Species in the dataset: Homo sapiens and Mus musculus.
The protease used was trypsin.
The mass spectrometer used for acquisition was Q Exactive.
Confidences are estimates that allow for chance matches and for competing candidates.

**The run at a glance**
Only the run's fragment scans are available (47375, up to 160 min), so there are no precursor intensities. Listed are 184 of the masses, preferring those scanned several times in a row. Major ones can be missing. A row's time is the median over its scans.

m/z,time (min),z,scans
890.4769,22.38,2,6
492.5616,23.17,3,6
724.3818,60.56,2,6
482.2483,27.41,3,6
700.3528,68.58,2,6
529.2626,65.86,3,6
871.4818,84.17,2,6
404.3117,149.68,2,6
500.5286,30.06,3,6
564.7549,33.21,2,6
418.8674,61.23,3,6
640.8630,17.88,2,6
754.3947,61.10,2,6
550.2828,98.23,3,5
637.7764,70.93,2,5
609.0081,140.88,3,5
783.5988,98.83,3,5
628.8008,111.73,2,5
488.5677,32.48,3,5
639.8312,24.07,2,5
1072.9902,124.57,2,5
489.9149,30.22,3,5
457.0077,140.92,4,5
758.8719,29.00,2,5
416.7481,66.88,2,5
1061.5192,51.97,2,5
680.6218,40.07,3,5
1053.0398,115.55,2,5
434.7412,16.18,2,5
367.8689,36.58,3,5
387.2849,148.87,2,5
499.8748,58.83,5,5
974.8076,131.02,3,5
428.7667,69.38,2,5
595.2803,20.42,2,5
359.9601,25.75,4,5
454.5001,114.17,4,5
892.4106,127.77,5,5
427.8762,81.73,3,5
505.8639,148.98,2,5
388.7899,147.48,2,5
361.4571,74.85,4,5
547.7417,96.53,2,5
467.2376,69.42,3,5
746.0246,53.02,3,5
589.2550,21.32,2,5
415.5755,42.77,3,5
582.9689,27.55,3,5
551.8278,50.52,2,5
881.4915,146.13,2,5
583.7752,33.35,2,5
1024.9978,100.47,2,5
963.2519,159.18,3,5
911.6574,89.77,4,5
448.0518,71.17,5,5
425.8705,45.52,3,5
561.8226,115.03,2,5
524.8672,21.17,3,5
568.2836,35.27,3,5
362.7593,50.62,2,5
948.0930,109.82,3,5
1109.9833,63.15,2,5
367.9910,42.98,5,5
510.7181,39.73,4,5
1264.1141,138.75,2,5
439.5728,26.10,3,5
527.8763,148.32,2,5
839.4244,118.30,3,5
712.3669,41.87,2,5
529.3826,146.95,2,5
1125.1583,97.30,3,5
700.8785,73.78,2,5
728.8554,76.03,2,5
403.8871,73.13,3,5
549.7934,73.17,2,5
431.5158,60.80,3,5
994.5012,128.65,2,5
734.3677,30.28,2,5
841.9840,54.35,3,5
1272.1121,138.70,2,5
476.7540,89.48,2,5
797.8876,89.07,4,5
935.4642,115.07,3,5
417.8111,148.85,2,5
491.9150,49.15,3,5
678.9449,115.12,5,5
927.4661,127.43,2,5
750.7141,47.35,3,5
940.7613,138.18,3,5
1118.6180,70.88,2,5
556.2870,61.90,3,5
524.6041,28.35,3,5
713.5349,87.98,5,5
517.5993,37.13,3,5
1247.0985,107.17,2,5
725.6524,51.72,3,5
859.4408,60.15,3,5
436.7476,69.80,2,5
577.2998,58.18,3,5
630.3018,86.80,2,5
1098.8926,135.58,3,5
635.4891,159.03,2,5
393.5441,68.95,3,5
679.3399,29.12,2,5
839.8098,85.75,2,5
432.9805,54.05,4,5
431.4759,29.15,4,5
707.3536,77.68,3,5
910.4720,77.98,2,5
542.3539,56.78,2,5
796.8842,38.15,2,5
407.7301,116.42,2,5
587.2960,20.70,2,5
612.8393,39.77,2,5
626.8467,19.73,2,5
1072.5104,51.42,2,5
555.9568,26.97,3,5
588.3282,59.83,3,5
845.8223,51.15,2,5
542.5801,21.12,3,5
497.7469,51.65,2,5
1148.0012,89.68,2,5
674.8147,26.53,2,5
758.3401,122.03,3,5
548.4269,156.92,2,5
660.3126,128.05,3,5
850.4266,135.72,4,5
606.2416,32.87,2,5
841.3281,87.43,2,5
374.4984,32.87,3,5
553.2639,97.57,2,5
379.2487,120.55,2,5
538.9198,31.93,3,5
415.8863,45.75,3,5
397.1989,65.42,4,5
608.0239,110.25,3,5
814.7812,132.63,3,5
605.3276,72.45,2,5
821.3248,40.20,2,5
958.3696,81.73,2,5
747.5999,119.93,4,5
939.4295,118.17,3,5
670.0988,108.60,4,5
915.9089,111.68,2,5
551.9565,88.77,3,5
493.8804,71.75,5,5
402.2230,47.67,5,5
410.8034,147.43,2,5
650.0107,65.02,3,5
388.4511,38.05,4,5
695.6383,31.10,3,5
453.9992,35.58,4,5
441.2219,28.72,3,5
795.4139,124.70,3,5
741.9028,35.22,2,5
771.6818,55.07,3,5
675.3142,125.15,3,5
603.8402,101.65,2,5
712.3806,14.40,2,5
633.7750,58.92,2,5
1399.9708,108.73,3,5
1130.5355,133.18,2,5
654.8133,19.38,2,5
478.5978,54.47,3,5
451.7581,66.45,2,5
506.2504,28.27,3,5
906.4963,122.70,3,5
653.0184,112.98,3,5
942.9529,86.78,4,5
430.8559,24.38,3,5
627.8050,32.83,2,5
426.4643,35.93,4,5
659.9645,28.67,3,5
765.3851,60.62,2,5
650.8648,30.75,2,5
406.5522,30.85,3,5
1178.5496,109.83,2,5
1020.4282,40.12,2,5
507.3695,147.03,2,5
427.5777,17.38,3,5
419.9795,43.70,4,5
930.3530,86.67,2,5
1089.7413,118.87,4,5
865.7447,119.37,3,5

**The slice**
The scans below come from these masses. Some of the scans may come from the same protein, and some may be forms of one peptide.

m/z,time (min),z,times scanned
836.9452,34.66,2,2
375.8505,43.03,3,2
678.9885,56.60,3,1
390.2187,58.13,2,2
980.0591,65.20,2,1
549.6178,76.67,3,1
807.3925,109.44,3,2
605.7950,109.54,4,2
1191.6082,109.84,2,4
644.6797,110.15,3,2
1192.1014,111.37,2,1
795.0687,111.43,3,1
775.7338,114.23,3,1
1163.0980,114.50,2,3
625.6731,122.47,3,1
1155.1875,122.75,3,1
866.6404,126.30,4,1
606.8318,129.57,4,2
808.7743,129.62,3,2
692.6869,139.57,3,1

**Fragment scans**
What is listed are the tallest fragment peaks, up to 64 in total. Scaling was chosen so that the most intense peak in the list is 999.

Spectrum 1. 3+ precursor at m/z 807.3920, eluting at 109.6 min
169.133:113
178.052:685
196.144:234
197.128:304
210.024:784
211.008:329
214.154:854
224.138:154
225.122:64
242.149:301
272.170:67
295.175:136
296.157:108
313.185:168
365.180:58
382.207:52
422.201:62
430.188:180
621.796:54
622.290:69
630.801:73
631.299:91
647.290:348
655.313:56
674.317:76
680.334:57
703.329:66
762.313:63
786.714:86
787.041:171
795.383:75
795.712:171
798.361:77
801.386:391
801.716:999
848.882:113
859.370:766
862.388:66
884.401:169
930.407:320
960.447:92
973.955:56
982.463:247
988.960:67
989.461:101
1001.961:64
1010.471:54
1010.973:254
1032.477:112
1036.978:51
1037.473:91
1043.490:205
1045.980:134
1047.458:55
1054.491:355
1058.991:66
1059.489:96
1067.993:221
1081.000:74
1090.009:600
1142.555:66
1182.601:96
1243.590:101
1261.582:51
First choice: no confident match

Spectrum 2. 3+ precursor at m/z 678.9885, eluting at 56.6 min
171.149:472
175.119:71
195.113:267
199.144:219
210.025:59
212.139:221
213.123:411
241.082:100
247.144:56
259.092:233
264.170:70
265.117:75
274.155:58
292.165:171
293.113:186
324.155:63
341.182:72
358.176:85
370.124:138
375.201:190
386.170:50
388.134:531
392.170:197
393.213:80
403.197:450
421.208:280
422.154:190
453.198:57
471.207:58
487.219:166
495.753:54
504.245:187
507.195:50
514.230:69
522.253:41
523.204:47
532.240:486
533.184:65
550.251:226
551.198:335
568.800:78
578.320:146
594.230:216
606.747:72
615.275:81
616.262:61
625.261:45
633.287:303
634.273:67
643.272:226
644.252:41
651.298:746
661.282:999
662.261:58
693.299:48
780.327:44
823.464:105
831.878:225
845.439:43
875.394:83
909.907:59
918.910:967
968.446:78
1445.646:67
First choice: unknown

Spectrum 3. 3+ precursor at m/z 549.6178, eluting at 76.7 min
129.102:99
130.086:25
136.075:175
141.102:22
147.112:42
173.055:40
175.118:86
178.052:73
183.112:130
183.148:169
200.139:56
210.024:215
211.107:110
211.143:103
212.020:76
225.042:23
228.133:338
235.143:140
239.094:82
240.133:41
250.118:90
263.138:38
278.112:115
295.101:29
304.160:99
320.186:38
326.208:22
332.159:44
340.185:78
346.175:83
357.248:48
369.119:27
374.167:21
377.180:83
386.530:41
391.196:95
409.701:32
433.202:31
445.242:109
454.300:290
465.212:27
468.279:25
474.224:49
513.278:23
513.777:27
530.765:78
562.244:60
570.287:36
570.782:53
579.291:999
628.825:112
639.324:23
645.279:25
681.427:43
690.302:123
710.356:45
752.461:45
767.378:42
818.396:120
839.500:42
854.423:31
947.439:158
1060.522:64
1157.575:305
First choice: LNYVPLEKQEEER, probability 99%
Explained peaks:
579.291,y9^2
228.133,b2
1157.575,y9
136.075,imm(Y)
183.148,internal-PL-28
947.439,y7
235.143,internal-YV-28
690.302,y5
818.396,y6
278.112,internal-NY
628.825,y10^2
211.107,b2-17
211.143,internal-PL
304.160,y2
391.196,b3
250.118,internal-NY-28
175.118,y1
377.180,internal-NYV
340.185,internal-PLE
530.765,y8^2
1060.522,y8
562.244,y4
200.139,a2
570.782,y9-17^2
474.224,y7^2
710.356,y11^2
767.378,y12^2
263.138,internal-YV
570.287,b5-17
409.701,y6^2
433.202,y3
468.279,internal-PLEK
374.167,b3-17

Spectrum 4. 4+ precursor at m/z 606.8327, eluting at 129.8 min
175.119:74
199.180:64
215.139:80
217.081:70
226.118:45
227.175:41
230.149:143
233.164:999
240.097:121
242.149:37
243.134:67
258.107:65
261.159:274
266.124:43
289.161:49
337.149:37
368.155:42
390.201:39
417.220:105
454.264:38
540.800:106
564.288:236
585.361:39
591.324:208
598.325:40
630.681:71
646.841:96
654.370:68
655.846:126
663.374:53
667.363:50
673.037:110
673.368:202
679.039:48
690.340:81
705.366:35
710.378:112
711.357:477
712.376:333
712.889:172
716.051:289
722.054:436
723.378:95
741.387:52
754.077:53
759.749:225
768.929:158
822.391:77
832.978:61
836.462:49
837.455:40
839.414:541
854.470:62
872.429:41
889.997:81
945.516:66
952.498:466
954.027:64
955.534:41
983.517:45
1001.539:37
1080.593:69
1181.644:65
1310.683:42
First choice: FLEQQNKLLETKLQFFQNR, probability 99%
Explained peaks:
233.164,a2
839.414,y6
711.357,y5
952.498,y7
722.054,y17^3
261.159,b2
564.288,y4
759.749,y18^3
591.324,y9^2
768.929,y12^2
230.149,internal-TK
655.846,y10^2
240.097,internal-EQ-18
540.800,y8^2
417.220,y3
646.841,y10-18^2
889.997,y14^2
215.139,internal-LE-28
822.391,y6-17
175.119,y1
1080.593,y8
243.134,internal-LE
945.516,y15-17^2
1181.644,y9
258.107,internal-EQ
954.027,y15^2
199.180,internal-LL-28
832.978,y13^2
289.161,y2
679.039,y16^3
1310.683,y10
227.175,internal-LL
390.201,b3
1001.539,b8
242.149,internal-LQ

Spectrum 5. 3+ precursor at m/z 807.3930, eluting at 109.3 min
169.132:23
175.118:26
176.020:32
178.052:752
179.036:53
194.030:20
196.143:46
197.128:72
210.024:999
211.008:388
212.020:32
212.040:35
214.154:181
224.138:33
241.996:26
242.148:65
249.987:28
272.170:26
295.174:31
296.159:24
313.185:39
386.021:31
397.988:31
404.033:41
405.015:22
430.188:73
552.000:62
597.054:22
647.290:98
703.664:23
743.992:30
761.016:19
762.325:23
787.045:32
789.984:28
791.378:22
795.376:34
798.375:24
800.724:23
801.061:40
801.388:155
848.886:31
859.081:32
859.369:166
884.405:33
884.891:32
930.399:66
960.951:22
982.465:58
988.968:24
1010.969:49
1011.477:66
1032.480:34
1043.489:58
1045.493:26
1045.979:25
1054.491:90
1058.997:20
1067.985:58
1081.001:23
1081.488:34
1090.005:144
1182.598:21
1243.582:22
First choice: none found

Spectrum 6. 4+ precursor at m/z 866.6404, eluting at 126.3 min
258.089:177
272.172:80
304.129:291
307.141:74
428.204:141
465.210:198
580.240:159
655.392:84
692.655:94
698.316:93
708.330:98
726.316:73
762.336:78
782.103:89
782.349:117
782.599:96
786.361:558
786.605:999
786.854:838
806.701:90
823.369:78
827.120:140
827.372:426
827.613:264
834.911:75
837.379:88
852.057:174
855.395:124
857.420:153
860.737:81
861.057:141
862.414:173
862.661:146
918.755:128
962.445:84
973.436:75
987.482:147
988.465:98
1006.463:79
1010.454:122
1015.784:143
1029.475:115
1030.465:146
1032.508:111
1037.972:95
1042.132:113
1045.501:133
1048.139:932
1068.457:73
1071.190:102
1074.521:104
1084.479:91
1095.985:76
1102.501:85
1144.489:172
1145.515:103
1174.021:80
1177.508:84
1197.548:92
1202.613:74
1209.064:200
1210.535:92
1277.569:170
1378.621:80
First choice: ASYPC(cam)MSLHGGIDQYDRDSIINDFKN(deam)GTC(cam)K, probability 98%
Explained peaks:
1048.139,y27^3
827.372,y28^4 M+1
304.129,b3-18
1209.064,y21^2
465.210,y4
852.057,y22^3
1277.569,y22^2
580.240,y5
1015.784,y26^3
428.204,y7^2
827.120,y28^4
918.755,y24^3
855.395,y7
1029.475,y17-17^2
708.330,y6
1037.972,y17^2
1197.548,y10
1084.479,y9
837.379,y7-18
1102.501,y28^3
962.445,y25^3
1378.621,b24^2
834.911,y14^2
307.141,y2
1068.457,b19-18^2

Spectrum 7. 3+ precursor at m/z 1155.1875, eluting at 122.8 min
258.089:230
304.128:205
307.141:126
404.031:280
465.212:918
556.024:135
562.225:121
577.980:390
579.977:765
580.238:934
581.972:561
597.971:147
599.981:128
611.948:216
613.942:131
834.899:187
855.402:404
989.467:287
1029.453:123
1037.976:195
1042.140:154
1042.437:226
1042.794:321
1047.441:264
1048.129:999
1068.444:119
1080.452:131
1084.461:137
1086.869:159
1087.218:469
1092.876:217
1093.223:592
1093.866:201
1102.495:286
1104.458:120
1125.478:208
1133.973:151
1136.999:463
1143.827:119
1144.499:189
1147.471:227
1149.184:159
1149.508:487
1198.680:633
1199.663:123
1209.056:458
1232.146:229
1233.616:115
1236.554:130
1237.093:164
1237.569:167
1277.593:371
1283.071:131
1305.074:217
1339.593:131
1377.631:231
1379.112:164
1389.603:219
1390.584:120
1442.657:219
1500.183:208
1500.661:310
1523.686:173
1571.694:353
The same neutral mass as scan 6, at another charge, but 4 min earlier. Shared peaks include that scan's y5, y7, y9, y14^2, y17^2, y21^2, y22^2 and y28^3.
First choice: ASYPC(cam)MSLHGGIDQYDRDSIINDFKN(deam)GTC(cam)K, probability 90%
Explained peaks:
580.238,y5
465.212,y4
1149.508,prec-17^3
1209.056,y21^2
855.402,y7
1277.593,y22^2
1571.694,y27^2
1102.495,y28^3
1047.441,b9
1377.631,y24^2
1442.657,b25^2
1389.603,b13
1305.074,b23^2
1500.183,b26^2
1125.478,b20-17^2
304.128,b3-18
1037.976,y17^2
834.899,y14^2
1149.184,prec-18^3
1084.461,y9
307.141,y2
1029.453,y17-17^2
562.225,y5-18
1104.458,b10
1068.444,b19-18^2

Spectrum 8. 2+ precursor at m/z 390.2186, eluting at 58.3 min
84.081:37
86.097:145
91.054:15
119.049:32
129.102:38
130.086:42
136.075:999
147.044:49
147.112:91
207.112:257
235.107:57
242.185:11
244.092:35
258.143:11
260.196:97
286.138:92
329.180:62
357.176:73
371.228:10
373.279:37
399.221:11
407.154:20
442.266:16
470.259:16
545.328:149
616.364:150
First choice: YAGDIIK, probability 99%
Explained peaks:
136.075,imm(Y)
207.112,a2
616.364,y6
545.328,y5
86.097,imm(L/I)
260.196,y2
286.138,internal-GDI
147.112,y1
357.176,internal-AGDI
235.107,b2
130.086,y1-17
129.102,y1-18
373.279,y3
84.081,imm(K-17)
244.092,internal-AGD
407.154,b4
399.221,internal-GDII
242.185,y2-18

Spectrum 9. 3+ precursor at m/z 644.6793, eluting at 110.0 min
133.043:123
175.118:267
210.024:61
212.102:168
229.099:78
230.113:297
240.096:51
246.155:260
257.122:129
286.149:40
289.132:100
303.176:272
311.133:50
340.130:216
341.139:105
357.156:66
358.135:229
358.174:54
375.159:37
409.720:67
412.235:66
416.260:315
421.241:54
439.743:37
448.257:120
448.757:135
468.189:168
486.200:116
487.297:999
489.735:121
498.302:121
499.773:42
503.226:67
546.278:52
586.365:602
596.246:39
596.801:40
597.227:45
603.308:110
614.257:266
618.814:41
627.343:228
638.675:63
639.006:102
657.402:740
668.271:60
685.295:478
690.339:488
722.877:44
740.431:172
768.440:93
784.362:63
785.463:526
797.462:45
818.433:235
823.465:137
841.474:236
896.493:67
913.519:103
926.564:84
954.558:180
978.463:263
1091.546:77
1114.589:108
First choice: RILDELTLC(cam)KSDLEAR, probability 99%
Explained peaks:
690.339,y6
175.118,y1
978.463,y8
246.155,y2
841.474,b7
818.433,y7
627.343,b5
954.558,b8
740.431,b6
823.465,b7-18
133.043,imm(C(cam))
498.302,b4
489.735,y8^2
603.308,y5
1114.589,b9
639.006,prec-17^3
926.564,a8
1091.546,y9
409.720,y7^2
412.235,b7-18^2
638.675,prec-18^3
358.174,y3-17
421.241,b7^2
546.278,y9^2
722.877,b12^2
596.801,y10^2

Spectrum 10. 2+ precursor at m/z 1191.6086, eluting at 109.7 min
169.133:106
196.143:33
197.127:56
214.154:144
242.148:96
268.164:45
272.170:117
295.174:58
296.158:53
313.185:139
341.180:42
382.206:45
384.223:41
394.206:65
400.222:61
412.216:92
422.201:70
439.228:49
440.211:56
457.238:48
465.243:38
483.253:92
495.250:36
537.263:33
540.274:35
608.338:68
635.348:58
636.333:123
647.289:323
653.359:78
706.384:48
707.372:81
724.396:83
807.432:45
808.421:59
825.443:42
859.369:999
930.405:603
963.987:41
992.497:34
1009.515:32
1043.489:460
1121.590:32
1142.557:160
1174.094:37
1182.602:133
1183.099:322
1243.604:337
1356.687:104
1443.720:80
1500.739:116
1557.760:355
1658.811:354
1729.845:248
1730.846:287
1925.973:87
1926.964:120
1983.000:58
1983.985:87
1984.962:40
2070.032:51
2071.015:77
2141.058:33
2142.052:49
First choice: QIASGPVATGGSITVLAPDSC(cam)QPR, probability 99%
Explained peaks:
859.369,y7
930.405,y8
1043.489,y9
1557.760,y15
1658.811,y16
1243.604,y11
647.289,y5
1183.099,prec-17^2
1730.846,y17 M+1
1729.845,y17
1142.557,y10
214.154,a2
313.185,b3
1182.602,prec-18^2
636.333,b7-17
1926.964,y19 M+1
272.170,y2
1500.739,y14
169.133,internal-PV-28
1356.687,y12
242.148,b2
483.253,internal-PVATGG
1925.973,y19
724.396,b8
707.372,b8-17
1443.720,y13
653.359,b7
808.421,b9-17
295.174,b3-18
635.348,b7-18
440.211,b5-17
197.127,internal-PV
296.158,b3-17
2070.032,y21
439.228,b5-18
2142.052,y22 M+1
706.384,b8-18
457.238,b5
382.206,b4-18
268.164,internal-PVA
807.432,b9-18
825.443,b9
341.180,internal-SGPV
537.263,b6-17
2141.058,y22
1121.590,b13-18

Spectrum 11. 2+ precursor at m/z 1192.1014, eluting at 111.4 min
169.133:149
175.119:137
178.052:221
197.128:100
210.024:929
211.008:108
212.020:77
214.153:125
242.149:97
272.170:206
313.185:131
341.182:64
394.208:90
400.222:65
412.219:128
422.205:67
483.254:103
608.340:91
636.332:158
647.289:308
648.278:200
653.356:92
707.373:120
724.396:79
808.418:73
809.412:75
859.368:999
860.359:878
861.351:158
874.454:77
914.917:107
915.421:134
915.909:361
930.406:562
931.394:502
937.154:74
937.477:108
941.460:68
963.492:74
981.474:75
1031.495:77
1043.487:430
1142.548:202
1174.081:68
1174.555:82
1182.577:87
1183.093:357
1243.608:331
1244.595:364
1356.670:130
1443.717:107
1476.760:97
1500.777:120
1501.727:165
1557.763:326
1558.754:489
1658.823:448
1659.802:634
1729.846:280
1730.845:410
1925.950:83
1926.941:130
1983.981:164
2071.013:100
First choice: unassigned

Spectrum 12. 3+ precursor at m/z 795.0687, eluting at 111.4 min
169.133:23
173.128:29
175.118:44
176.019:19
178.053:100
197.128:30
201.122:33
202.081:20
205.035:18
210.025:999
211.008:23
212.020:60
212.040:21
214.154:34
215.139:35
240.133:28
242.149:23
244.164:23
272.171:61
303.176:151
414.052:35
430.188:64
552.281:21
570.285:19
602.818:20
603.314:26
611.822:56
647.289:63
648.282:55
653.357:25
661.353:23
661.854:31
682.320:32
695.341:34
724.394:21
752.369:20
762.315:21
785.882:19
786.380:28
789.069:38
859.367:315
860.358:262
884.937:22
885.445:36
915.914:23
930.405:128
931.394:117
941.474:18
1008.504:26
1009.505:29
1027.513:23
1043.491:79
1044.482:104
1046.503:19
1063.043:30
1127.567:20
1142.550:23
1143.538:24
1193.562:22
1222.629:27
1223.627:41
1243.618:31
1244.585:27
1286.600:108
First choice: QIASGPVATGGSITVLAPDSC(cam)QPR as its M+1 isotope, probability 45%
Explained peaks:
859.367,y7
930.405,y8
1043.491,y9
430.188,y7^2
647.289,y5
272.171,y2
175.118,y1
1223.627,b14-17
789.069,prec-17^3
214.154,a2
1009.505,b12-18 M+1
1222.629,b14-18
1008.504,b12-18
653.357,b7
242.149,b2
1142.550,y10
762.315,y6
724.394,b8
1127.567,y23^2
202.081,internal-GGS

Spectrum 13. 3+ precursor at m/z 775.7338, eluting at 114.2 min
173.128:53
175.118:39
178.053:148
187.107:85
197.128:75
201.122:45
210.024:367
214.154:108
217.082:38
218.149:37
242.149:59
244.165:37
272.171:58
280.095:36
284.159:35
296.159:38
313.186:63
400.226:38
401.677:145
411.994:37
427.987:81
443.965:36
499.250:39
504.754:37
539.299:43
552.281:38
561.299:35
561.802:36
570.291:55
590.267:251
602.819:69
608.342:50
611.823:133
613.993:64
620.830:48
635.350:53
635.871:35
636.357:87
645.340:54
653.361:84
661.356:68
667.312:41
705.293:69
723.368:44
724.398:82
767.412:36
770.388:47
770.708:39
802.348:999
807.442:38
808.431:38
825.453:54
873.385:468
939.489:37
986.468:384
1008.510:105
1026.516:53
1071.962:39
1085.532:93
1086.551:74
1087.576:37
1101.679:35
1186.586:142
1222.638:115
Against scan 10, the neutral mass is about 57.02 Da lighter. Recurring here: that scan's b2, b3, b7, b8, b9 and y2. Shifted by that mass: that scan's y5 to 590.267, y7 to 802.348, y8 to 873.385, y9 to 986.468, y10 to 1085.532.
First choice: QIASGPVATGGSITVLAPDSCQPR, probability 99%
Explained peaks:
802.348,y7
873.385,y8
986.468,y9
590.267,y5
401.677,y7^2
1186.586,y11
1222.638,b14-18
214.154,a2
1008.510,b12-18
1085.532,y10
653.361,b7
724.398,b8
197.128,internal-PV
705.293,y6
313.186,b3
242.149,b2
272.171,y2
825.453,b9
1026.516,b12
173.128,internal-SI-28
635.350,b7-18
201.122,internal-SI
175.118,y1
296.159,b3-17
807.442,b9-18
939.489,b11

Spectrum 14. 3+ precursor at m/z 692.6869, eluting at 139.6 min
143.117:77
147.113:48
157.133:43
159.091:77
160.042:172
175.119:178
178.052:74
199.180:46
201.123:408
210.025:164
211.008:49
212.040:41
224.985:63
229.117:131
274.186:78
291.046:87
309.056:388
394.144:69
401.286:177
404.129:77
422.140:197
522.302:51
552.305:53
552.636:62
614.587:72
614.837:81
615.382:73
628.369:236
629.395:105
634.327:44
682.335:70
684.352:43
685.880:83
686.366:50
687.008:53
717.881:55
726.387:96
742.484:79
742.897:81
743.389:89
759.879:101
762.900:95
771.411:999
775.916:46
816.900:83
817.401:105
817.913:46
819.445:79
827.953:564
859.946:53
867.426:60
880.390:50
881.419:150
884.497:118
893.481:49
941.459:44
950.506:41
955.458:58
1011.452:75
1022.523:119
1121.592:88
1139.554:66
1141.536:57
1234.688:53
First choice: DLEANVEALVEESNFLKR, probability 90%
Explained peaks:
201.123,a2
175.119,y1
229.117,b2
1022.523,y8
1121.592,y9
717.881,y12^2
859.946,y15^2
687.008,prec-17^3
893.481,y7

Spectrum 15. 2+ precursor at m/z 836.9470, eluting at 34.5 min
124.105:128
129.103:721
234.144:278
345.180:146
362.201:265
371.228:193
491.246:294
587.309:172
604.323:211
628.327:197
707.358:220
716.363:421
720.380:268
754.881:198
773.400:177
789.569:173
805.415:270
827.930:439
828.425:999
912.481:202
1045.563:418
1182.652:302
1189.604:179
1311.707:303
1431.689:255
First choice: KIEQEKNQALEQSK, probability 99%
Explained peaks:
828.425,prec-17^2
129.103,y1-18
827.930,prec-18^2
716.363,y12^2
1045.563,y9
1311.707,b11
1182.652,b10
491.246,y4
234.144,y2
720.380,b12^2
362.201,y3
1431.689,y12
707.358,y12-18^2
604.323,y5
754.881,b13-18^2
628.327,b5
371.228,b3
587.309,y5-17
345.180,y3-17

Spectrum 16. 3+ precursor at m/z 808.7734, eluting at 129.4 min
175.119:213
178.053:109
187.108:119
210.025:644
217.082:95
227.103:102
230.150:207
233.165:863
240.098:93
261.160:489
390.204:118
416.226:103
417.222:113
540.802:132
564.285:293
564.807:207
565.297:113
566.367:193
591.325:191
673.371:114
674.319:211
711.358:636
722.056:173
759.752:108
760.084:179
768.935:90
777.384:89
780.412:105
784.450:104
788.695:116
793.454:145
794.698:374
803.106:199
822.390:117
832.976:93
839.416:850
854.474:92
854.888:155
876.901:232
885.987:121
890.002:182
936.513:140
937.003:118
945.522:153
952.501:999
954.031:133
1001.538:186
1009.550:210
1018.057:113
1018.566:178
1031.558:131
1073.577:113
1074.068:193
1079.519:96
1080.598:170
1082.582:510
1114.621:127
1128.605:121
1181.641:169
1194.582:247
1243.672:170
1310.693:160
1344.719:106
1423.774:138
Same neutral mass as scan 4, in a different charge state and at about the same time. Shared peaks include scan 4's y9^2, y10, y12^2, y13^2, y14^2, y15^2, y17^3 and y18^3.
First choice: FLEQQNKLLETKLQFFQNR, probability 99%
Explained peaks:
952.501,y7
233.165,a2
839.416,y6
711.358,y5
1082.582,y17^2
261.160,b2
564.285,y4
175.119,y1
1009.550,y16-17^2
230.150,internal-TK
803.106,prec-17^3
1074.068,y17-17^2
591.325,y9^2
1001.538,b8
890.002,y14^2
760.084,y18^3 M+1
1018.566,y16^2 M+1
722.056,y17^3
1080.598,y8
1243.672,b10
1181.641,y9
1310.693,y10
945.522,y15-17^2
793.454,b13^2
1423.774,y11
954.031,y15^2
540.802,y8^2
1114.621,b9
390.204,b3
822.390,y6-17
417.222,y3
1018.057,y16^2
1073.577,y17-18^2
759.752,y18^3
1344.719,b11
784.450,b13-18^2
832.976,y13^2
768.935,y12^2

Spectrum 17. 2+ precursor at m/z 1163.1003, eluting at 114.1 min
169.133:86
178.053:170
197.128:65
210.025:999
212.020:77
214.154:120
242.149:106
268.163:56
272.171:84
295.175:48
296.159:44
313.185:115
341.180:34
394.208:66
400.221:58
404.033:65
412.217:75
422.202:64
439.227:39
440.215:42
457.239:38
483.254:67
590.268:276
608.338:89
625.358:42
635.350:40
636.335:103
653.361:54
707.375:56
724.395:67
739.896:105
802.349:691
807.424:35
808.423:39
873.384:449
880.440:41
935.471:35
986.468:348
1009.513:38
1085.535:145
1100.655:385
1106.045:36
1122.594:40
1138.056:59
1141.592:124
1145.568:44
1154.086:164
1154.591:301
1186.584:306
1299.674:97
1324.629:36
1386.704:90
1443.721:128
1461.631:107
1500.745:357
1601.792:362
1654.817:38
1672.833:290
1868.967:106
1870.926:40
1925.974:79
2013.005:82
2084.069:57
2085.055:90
The same neutral mass as scan 13, in a different charge state and at about the same time. The peaks in common include that scan's b8, y2, y5, y7, y8, y9, y10 and y11.
First choice: QIASGPVATGGSITVLAPDSCQPR, probability 99%
Explained peaks:
802.349,y7
873.384,y8
1601.792,y16
1500.745,y15
986.468,y9
1186.584,y11
1154.591,prec-17^2
1672.833,y17
590.268,y5
1154.086,prec-18^2
1085.535,y10
1443.721,y14
214.154,a2
313.185,b3
242.149,b2
1868.967,y19
636.335,b7-17
1299.674,y12
1386.704,y13
169.133,internal-PV-28
272.171,y2
2013.005,y21
1925.974,b21
483.254,internal-PVATGG
724.395,b8
197.128,internal-PV
400.221,b4
268.163,internal-PVA
707.375,b8-17
653.361,b7
295.175,b3-18
296.159,b3-17
440.215,b5-17
635.350,b7-18
439.227,b5-18
808.423,b9-17
457.239,b5
1654.817,y17-18
807.424,b9-18
341.180,internal-SGPV

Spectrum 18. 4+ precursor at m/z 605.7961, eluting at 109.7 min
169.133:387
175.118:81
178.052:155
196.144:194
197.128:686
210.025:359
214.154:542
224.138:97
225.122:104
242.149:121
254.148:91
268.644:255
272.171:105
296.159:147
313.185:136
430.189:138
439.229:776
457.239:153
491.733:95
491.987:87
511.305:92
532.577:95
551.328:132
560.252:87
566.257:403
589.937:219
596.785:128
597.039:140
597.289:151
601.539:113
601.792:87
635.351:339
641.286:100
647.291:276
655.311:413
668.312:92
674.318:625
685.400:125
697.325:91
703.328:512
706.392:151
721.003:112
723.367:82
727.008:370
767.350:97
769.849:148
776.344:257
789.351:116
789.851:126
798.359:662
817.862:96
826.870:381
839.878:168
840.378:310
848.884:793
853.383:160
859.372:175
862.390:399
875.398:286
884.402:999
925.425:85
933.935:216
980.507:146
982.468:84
First choice: unknown

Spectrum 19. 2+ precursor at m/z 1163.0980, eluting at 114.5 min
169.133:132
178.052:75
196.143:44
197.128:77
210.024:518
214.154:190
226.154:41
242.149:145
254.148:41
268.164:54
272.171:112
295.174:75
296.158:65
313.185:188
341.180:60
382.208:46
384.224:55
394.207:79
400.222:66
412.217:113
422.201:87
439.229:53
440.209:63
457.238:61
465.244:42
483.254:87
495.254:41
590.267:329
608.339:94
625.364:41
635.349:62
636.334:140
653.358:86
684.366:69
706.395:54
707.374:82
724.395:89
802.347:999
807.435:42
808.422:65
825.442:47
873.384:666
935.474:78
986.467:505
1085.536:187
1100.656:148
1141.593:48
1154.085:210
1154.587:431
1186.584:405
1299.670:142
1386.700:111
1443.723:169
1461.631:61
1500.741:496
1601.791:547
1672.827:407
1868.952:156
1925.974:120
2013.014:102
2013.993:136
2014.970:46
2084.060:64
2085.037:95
The same neutral mass as scan 13, in a different charge state and at about the same time. Recurring here: that scan's b9, y2, y5, y7, y8, y9, y10 and y11.
First choice: QIASGPVATGGSITVLAPDSCQPR, probability 99%
Explained peaks:
802.347,y7
873.384,y8
1601.791,y16
986.467,y9
1500.741,y15
1154.587,prec-17^2
1672.827,y17
1186.584,y11
590.267,y5
1154.085,prec-18^2
214.154,a2
313.185,b3
1085.536,y10
1443.723,y14
1868.952,y19
242.149,b2
1299.670,y12
636.334,b7-17
169.133,internal-PV-28
272.171,y2
1386.700,y13
2013.014,y21
724.395,b8
483.254,internal-PVATGG
653.358,b7
707.374,b8-17
197.128,internal-PV
295.174,b3-18
400.222,b4
808.422,b9-17
296.158,b3-17
440.209,b5-17
635.349,b7-18
457.238,b5
341.180,internal-SGPV
268.164,internal-PVA
439.229,b5-18
825.442,b9
382.208,b4-18
807.435,b9-18
254.148,internal-GPV
625.364,a7

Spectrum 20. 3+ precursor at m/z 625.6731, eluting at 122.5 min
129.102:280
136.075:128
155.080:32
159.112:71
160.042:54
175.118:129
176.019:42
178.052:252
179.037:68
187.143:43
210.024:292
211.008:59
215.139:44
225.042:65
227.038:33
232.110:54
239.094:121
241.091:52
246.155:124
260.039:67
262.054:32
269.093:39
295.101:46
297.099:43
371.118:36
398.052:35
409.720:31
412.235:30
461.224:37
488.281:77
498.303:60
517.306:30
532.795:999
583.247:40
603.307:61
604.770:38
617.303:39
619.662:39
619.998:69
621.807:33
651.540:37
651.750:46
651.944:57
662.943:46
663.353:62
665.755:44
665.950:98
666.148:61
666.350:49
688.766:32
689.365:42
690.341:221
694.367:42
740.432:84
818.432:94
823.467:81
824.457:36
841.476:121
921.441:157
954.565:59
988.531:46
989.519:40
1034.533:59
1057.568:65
Against scan 9, this peptide measures about 57.02 Da lighter. Recurring here: that scan's b7, b8, y1, y2, y5, y6, y7 and y7^2. Shifted by that mass, divided by the ion's charge: that scan's b9 to 1057.568, b12^2 to 694.367, y8 to 921.441, y8^2 to 461.224, y9 to 1034.533.
First choice: RILDELTLCKSDLEAR, probability 99%
Explained peaks:
690.341,y6
921.441,y8
175.118,y1
246.155,y2
841.476,b7
818.432,y7
740.432,b6
823.467,b7-18
488.281,y4
619.998,prec-17^3
1057.568,b9
603.307,y5
498.303,b4
954.565,b8
1034.533,y9
694.367,b12^2
619.662,prec-18^3
461.224,y8^2
824.457,b7-17
409.720,y7^2
412.235,b7-18^2

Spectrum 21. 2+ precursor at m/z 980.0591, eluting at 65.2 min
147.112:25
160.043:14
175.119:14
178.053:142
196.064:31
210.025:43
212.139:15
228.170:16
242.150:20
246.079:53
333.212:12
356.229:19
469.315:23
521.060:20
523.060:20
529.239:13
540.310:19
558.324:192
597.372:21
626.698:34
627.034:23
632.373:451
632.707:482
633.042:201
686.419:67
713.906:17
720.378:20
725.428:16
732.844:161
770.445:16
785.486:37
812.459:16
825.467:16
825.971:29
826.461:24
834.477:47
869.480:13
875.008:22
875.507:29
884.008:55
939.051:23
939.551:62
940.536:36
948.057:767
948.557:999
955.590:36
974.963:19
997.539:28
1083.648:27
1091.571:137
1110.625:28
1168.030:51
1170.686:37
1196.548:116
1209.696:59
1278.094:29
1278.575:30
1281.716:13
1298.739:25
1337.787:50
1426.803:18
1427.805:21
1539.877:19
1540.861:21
First choice: no confident match

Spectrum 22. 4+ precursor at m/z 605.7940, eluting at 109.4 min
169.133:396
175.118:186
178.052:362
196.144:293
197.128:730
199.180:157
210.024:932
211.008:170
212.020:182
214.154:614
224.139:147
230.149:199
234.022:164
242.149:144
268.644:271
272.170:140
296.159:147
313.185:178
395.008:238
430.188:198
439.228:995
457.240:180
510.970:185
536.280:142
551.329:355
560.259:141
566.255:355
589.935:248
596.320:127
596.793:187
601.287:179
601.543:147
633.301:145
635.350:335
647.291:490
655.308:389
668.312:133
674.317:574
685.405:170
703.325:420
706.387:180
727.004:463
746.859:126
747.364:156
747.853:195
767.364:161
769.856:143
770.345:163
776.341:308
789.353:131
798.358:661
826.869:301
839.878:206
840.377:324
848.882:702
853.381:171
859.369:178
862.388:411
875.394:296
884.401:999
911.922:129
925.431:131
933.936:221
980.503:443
First choice: unidentified

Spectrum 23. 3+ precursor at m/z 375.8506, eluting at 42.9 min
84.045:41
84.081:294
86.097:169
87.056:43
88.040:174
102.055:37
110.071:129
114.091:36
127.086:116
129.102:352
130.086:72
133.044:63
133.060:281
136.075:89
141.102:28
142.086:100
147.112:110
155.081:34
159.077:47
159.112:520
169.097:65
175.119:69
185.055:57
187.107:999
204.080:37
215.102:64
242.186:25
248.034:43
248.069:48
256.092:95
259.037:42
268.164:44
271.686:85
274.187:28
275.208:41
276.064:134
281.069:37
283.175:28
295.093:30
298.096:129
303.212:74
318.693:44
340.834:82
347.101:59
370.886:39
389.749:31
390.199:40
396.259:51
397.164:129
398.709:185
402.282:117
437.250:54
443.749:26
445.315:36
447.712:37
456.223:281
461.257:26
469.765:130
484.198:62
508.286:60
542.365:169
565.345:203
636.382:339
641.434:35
First choice: DVDC(cam)AYVRK, probability 99%
Explained peaks:
187.107,a2
129.102,y1-18
636.382,y5
84.081,imm(K-17)
456.223,y7^2
565.345,y4
398.709,y6^2
88.040,a1
402.282,y3
147.112,y1
136.075,imm(Y)
303.212,y2
130.086,y1-17
215.102,b2
133.044,imm(C(cam))
347.101,internal-DC(cam)A
318.693,y5^2
390.199,y6-17^2
447.712,y7-17^2
283.175,y4^2
Looks chimeric with: SVC(cam)HVPGLKK, 3+, precursor 375.55. Ions: y2 275.208, y4 445.315, b4 484.198, y5 542.365, y6 641.434

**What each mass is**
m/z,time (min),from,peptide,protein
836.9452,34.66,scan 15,KIEQEKNQALEQSK,CWF19L2
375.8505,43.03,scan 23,DVDC(cam)AYVRK,-
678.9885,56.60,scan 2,unknown,-
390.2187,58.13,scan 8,YAGDIIK,DDX46
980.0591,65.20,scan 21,unknown,-
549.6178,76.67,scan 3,LNYVPLEKQEEER,DDX46
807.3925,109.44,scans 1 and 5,unknown,-
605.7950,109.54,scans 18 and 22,unknown,-
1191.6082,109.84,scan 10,QIASGPVATGGSITVLAPDSC(cam)QPR,-
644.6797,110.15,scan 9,RILDELTLC(cam)KSDLEAR,-
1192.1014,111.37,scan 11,unknown,-
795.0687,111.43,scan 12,QIASGPVATGGSITVLAPDSC(cam)QPR as its M+1 isotope (only a guess),-
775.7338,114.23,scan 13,QIASGPVATGGSITVLAPDSCQPR,-
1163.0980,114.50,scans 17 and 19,QIASGPVATGGSITVLAPDSCQPR,-
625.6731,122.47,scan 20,RILDELTLCKSDLEAR,-
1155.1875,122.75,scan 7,ASYPC(cam)MSLHGGIDQYDRDSIINDFKN(deam)GTC(cam)K,DDX46
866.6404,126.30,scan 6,ASYPC(cam)MSLHGGIDQYDRDSIINDFKN(deam)GTC(cam)K,DDX46
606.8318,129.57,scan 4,FLEQQNKLLETKLQFFQNR,-
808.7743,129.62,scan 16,FLEQQNKLLETKLQFFQNR,-
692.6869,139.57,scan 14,DLEANVEALVEESNFLKR,-

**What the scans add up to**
- Scans 3, 6, 7 and 8: 3 peptides of Probable ATP-dependent RNA helicase DDX46 (DDX46, Q7L014, Homo sapiens). These scans cover residues 642-671, 730-736 and 908-920 of its 1031 residues.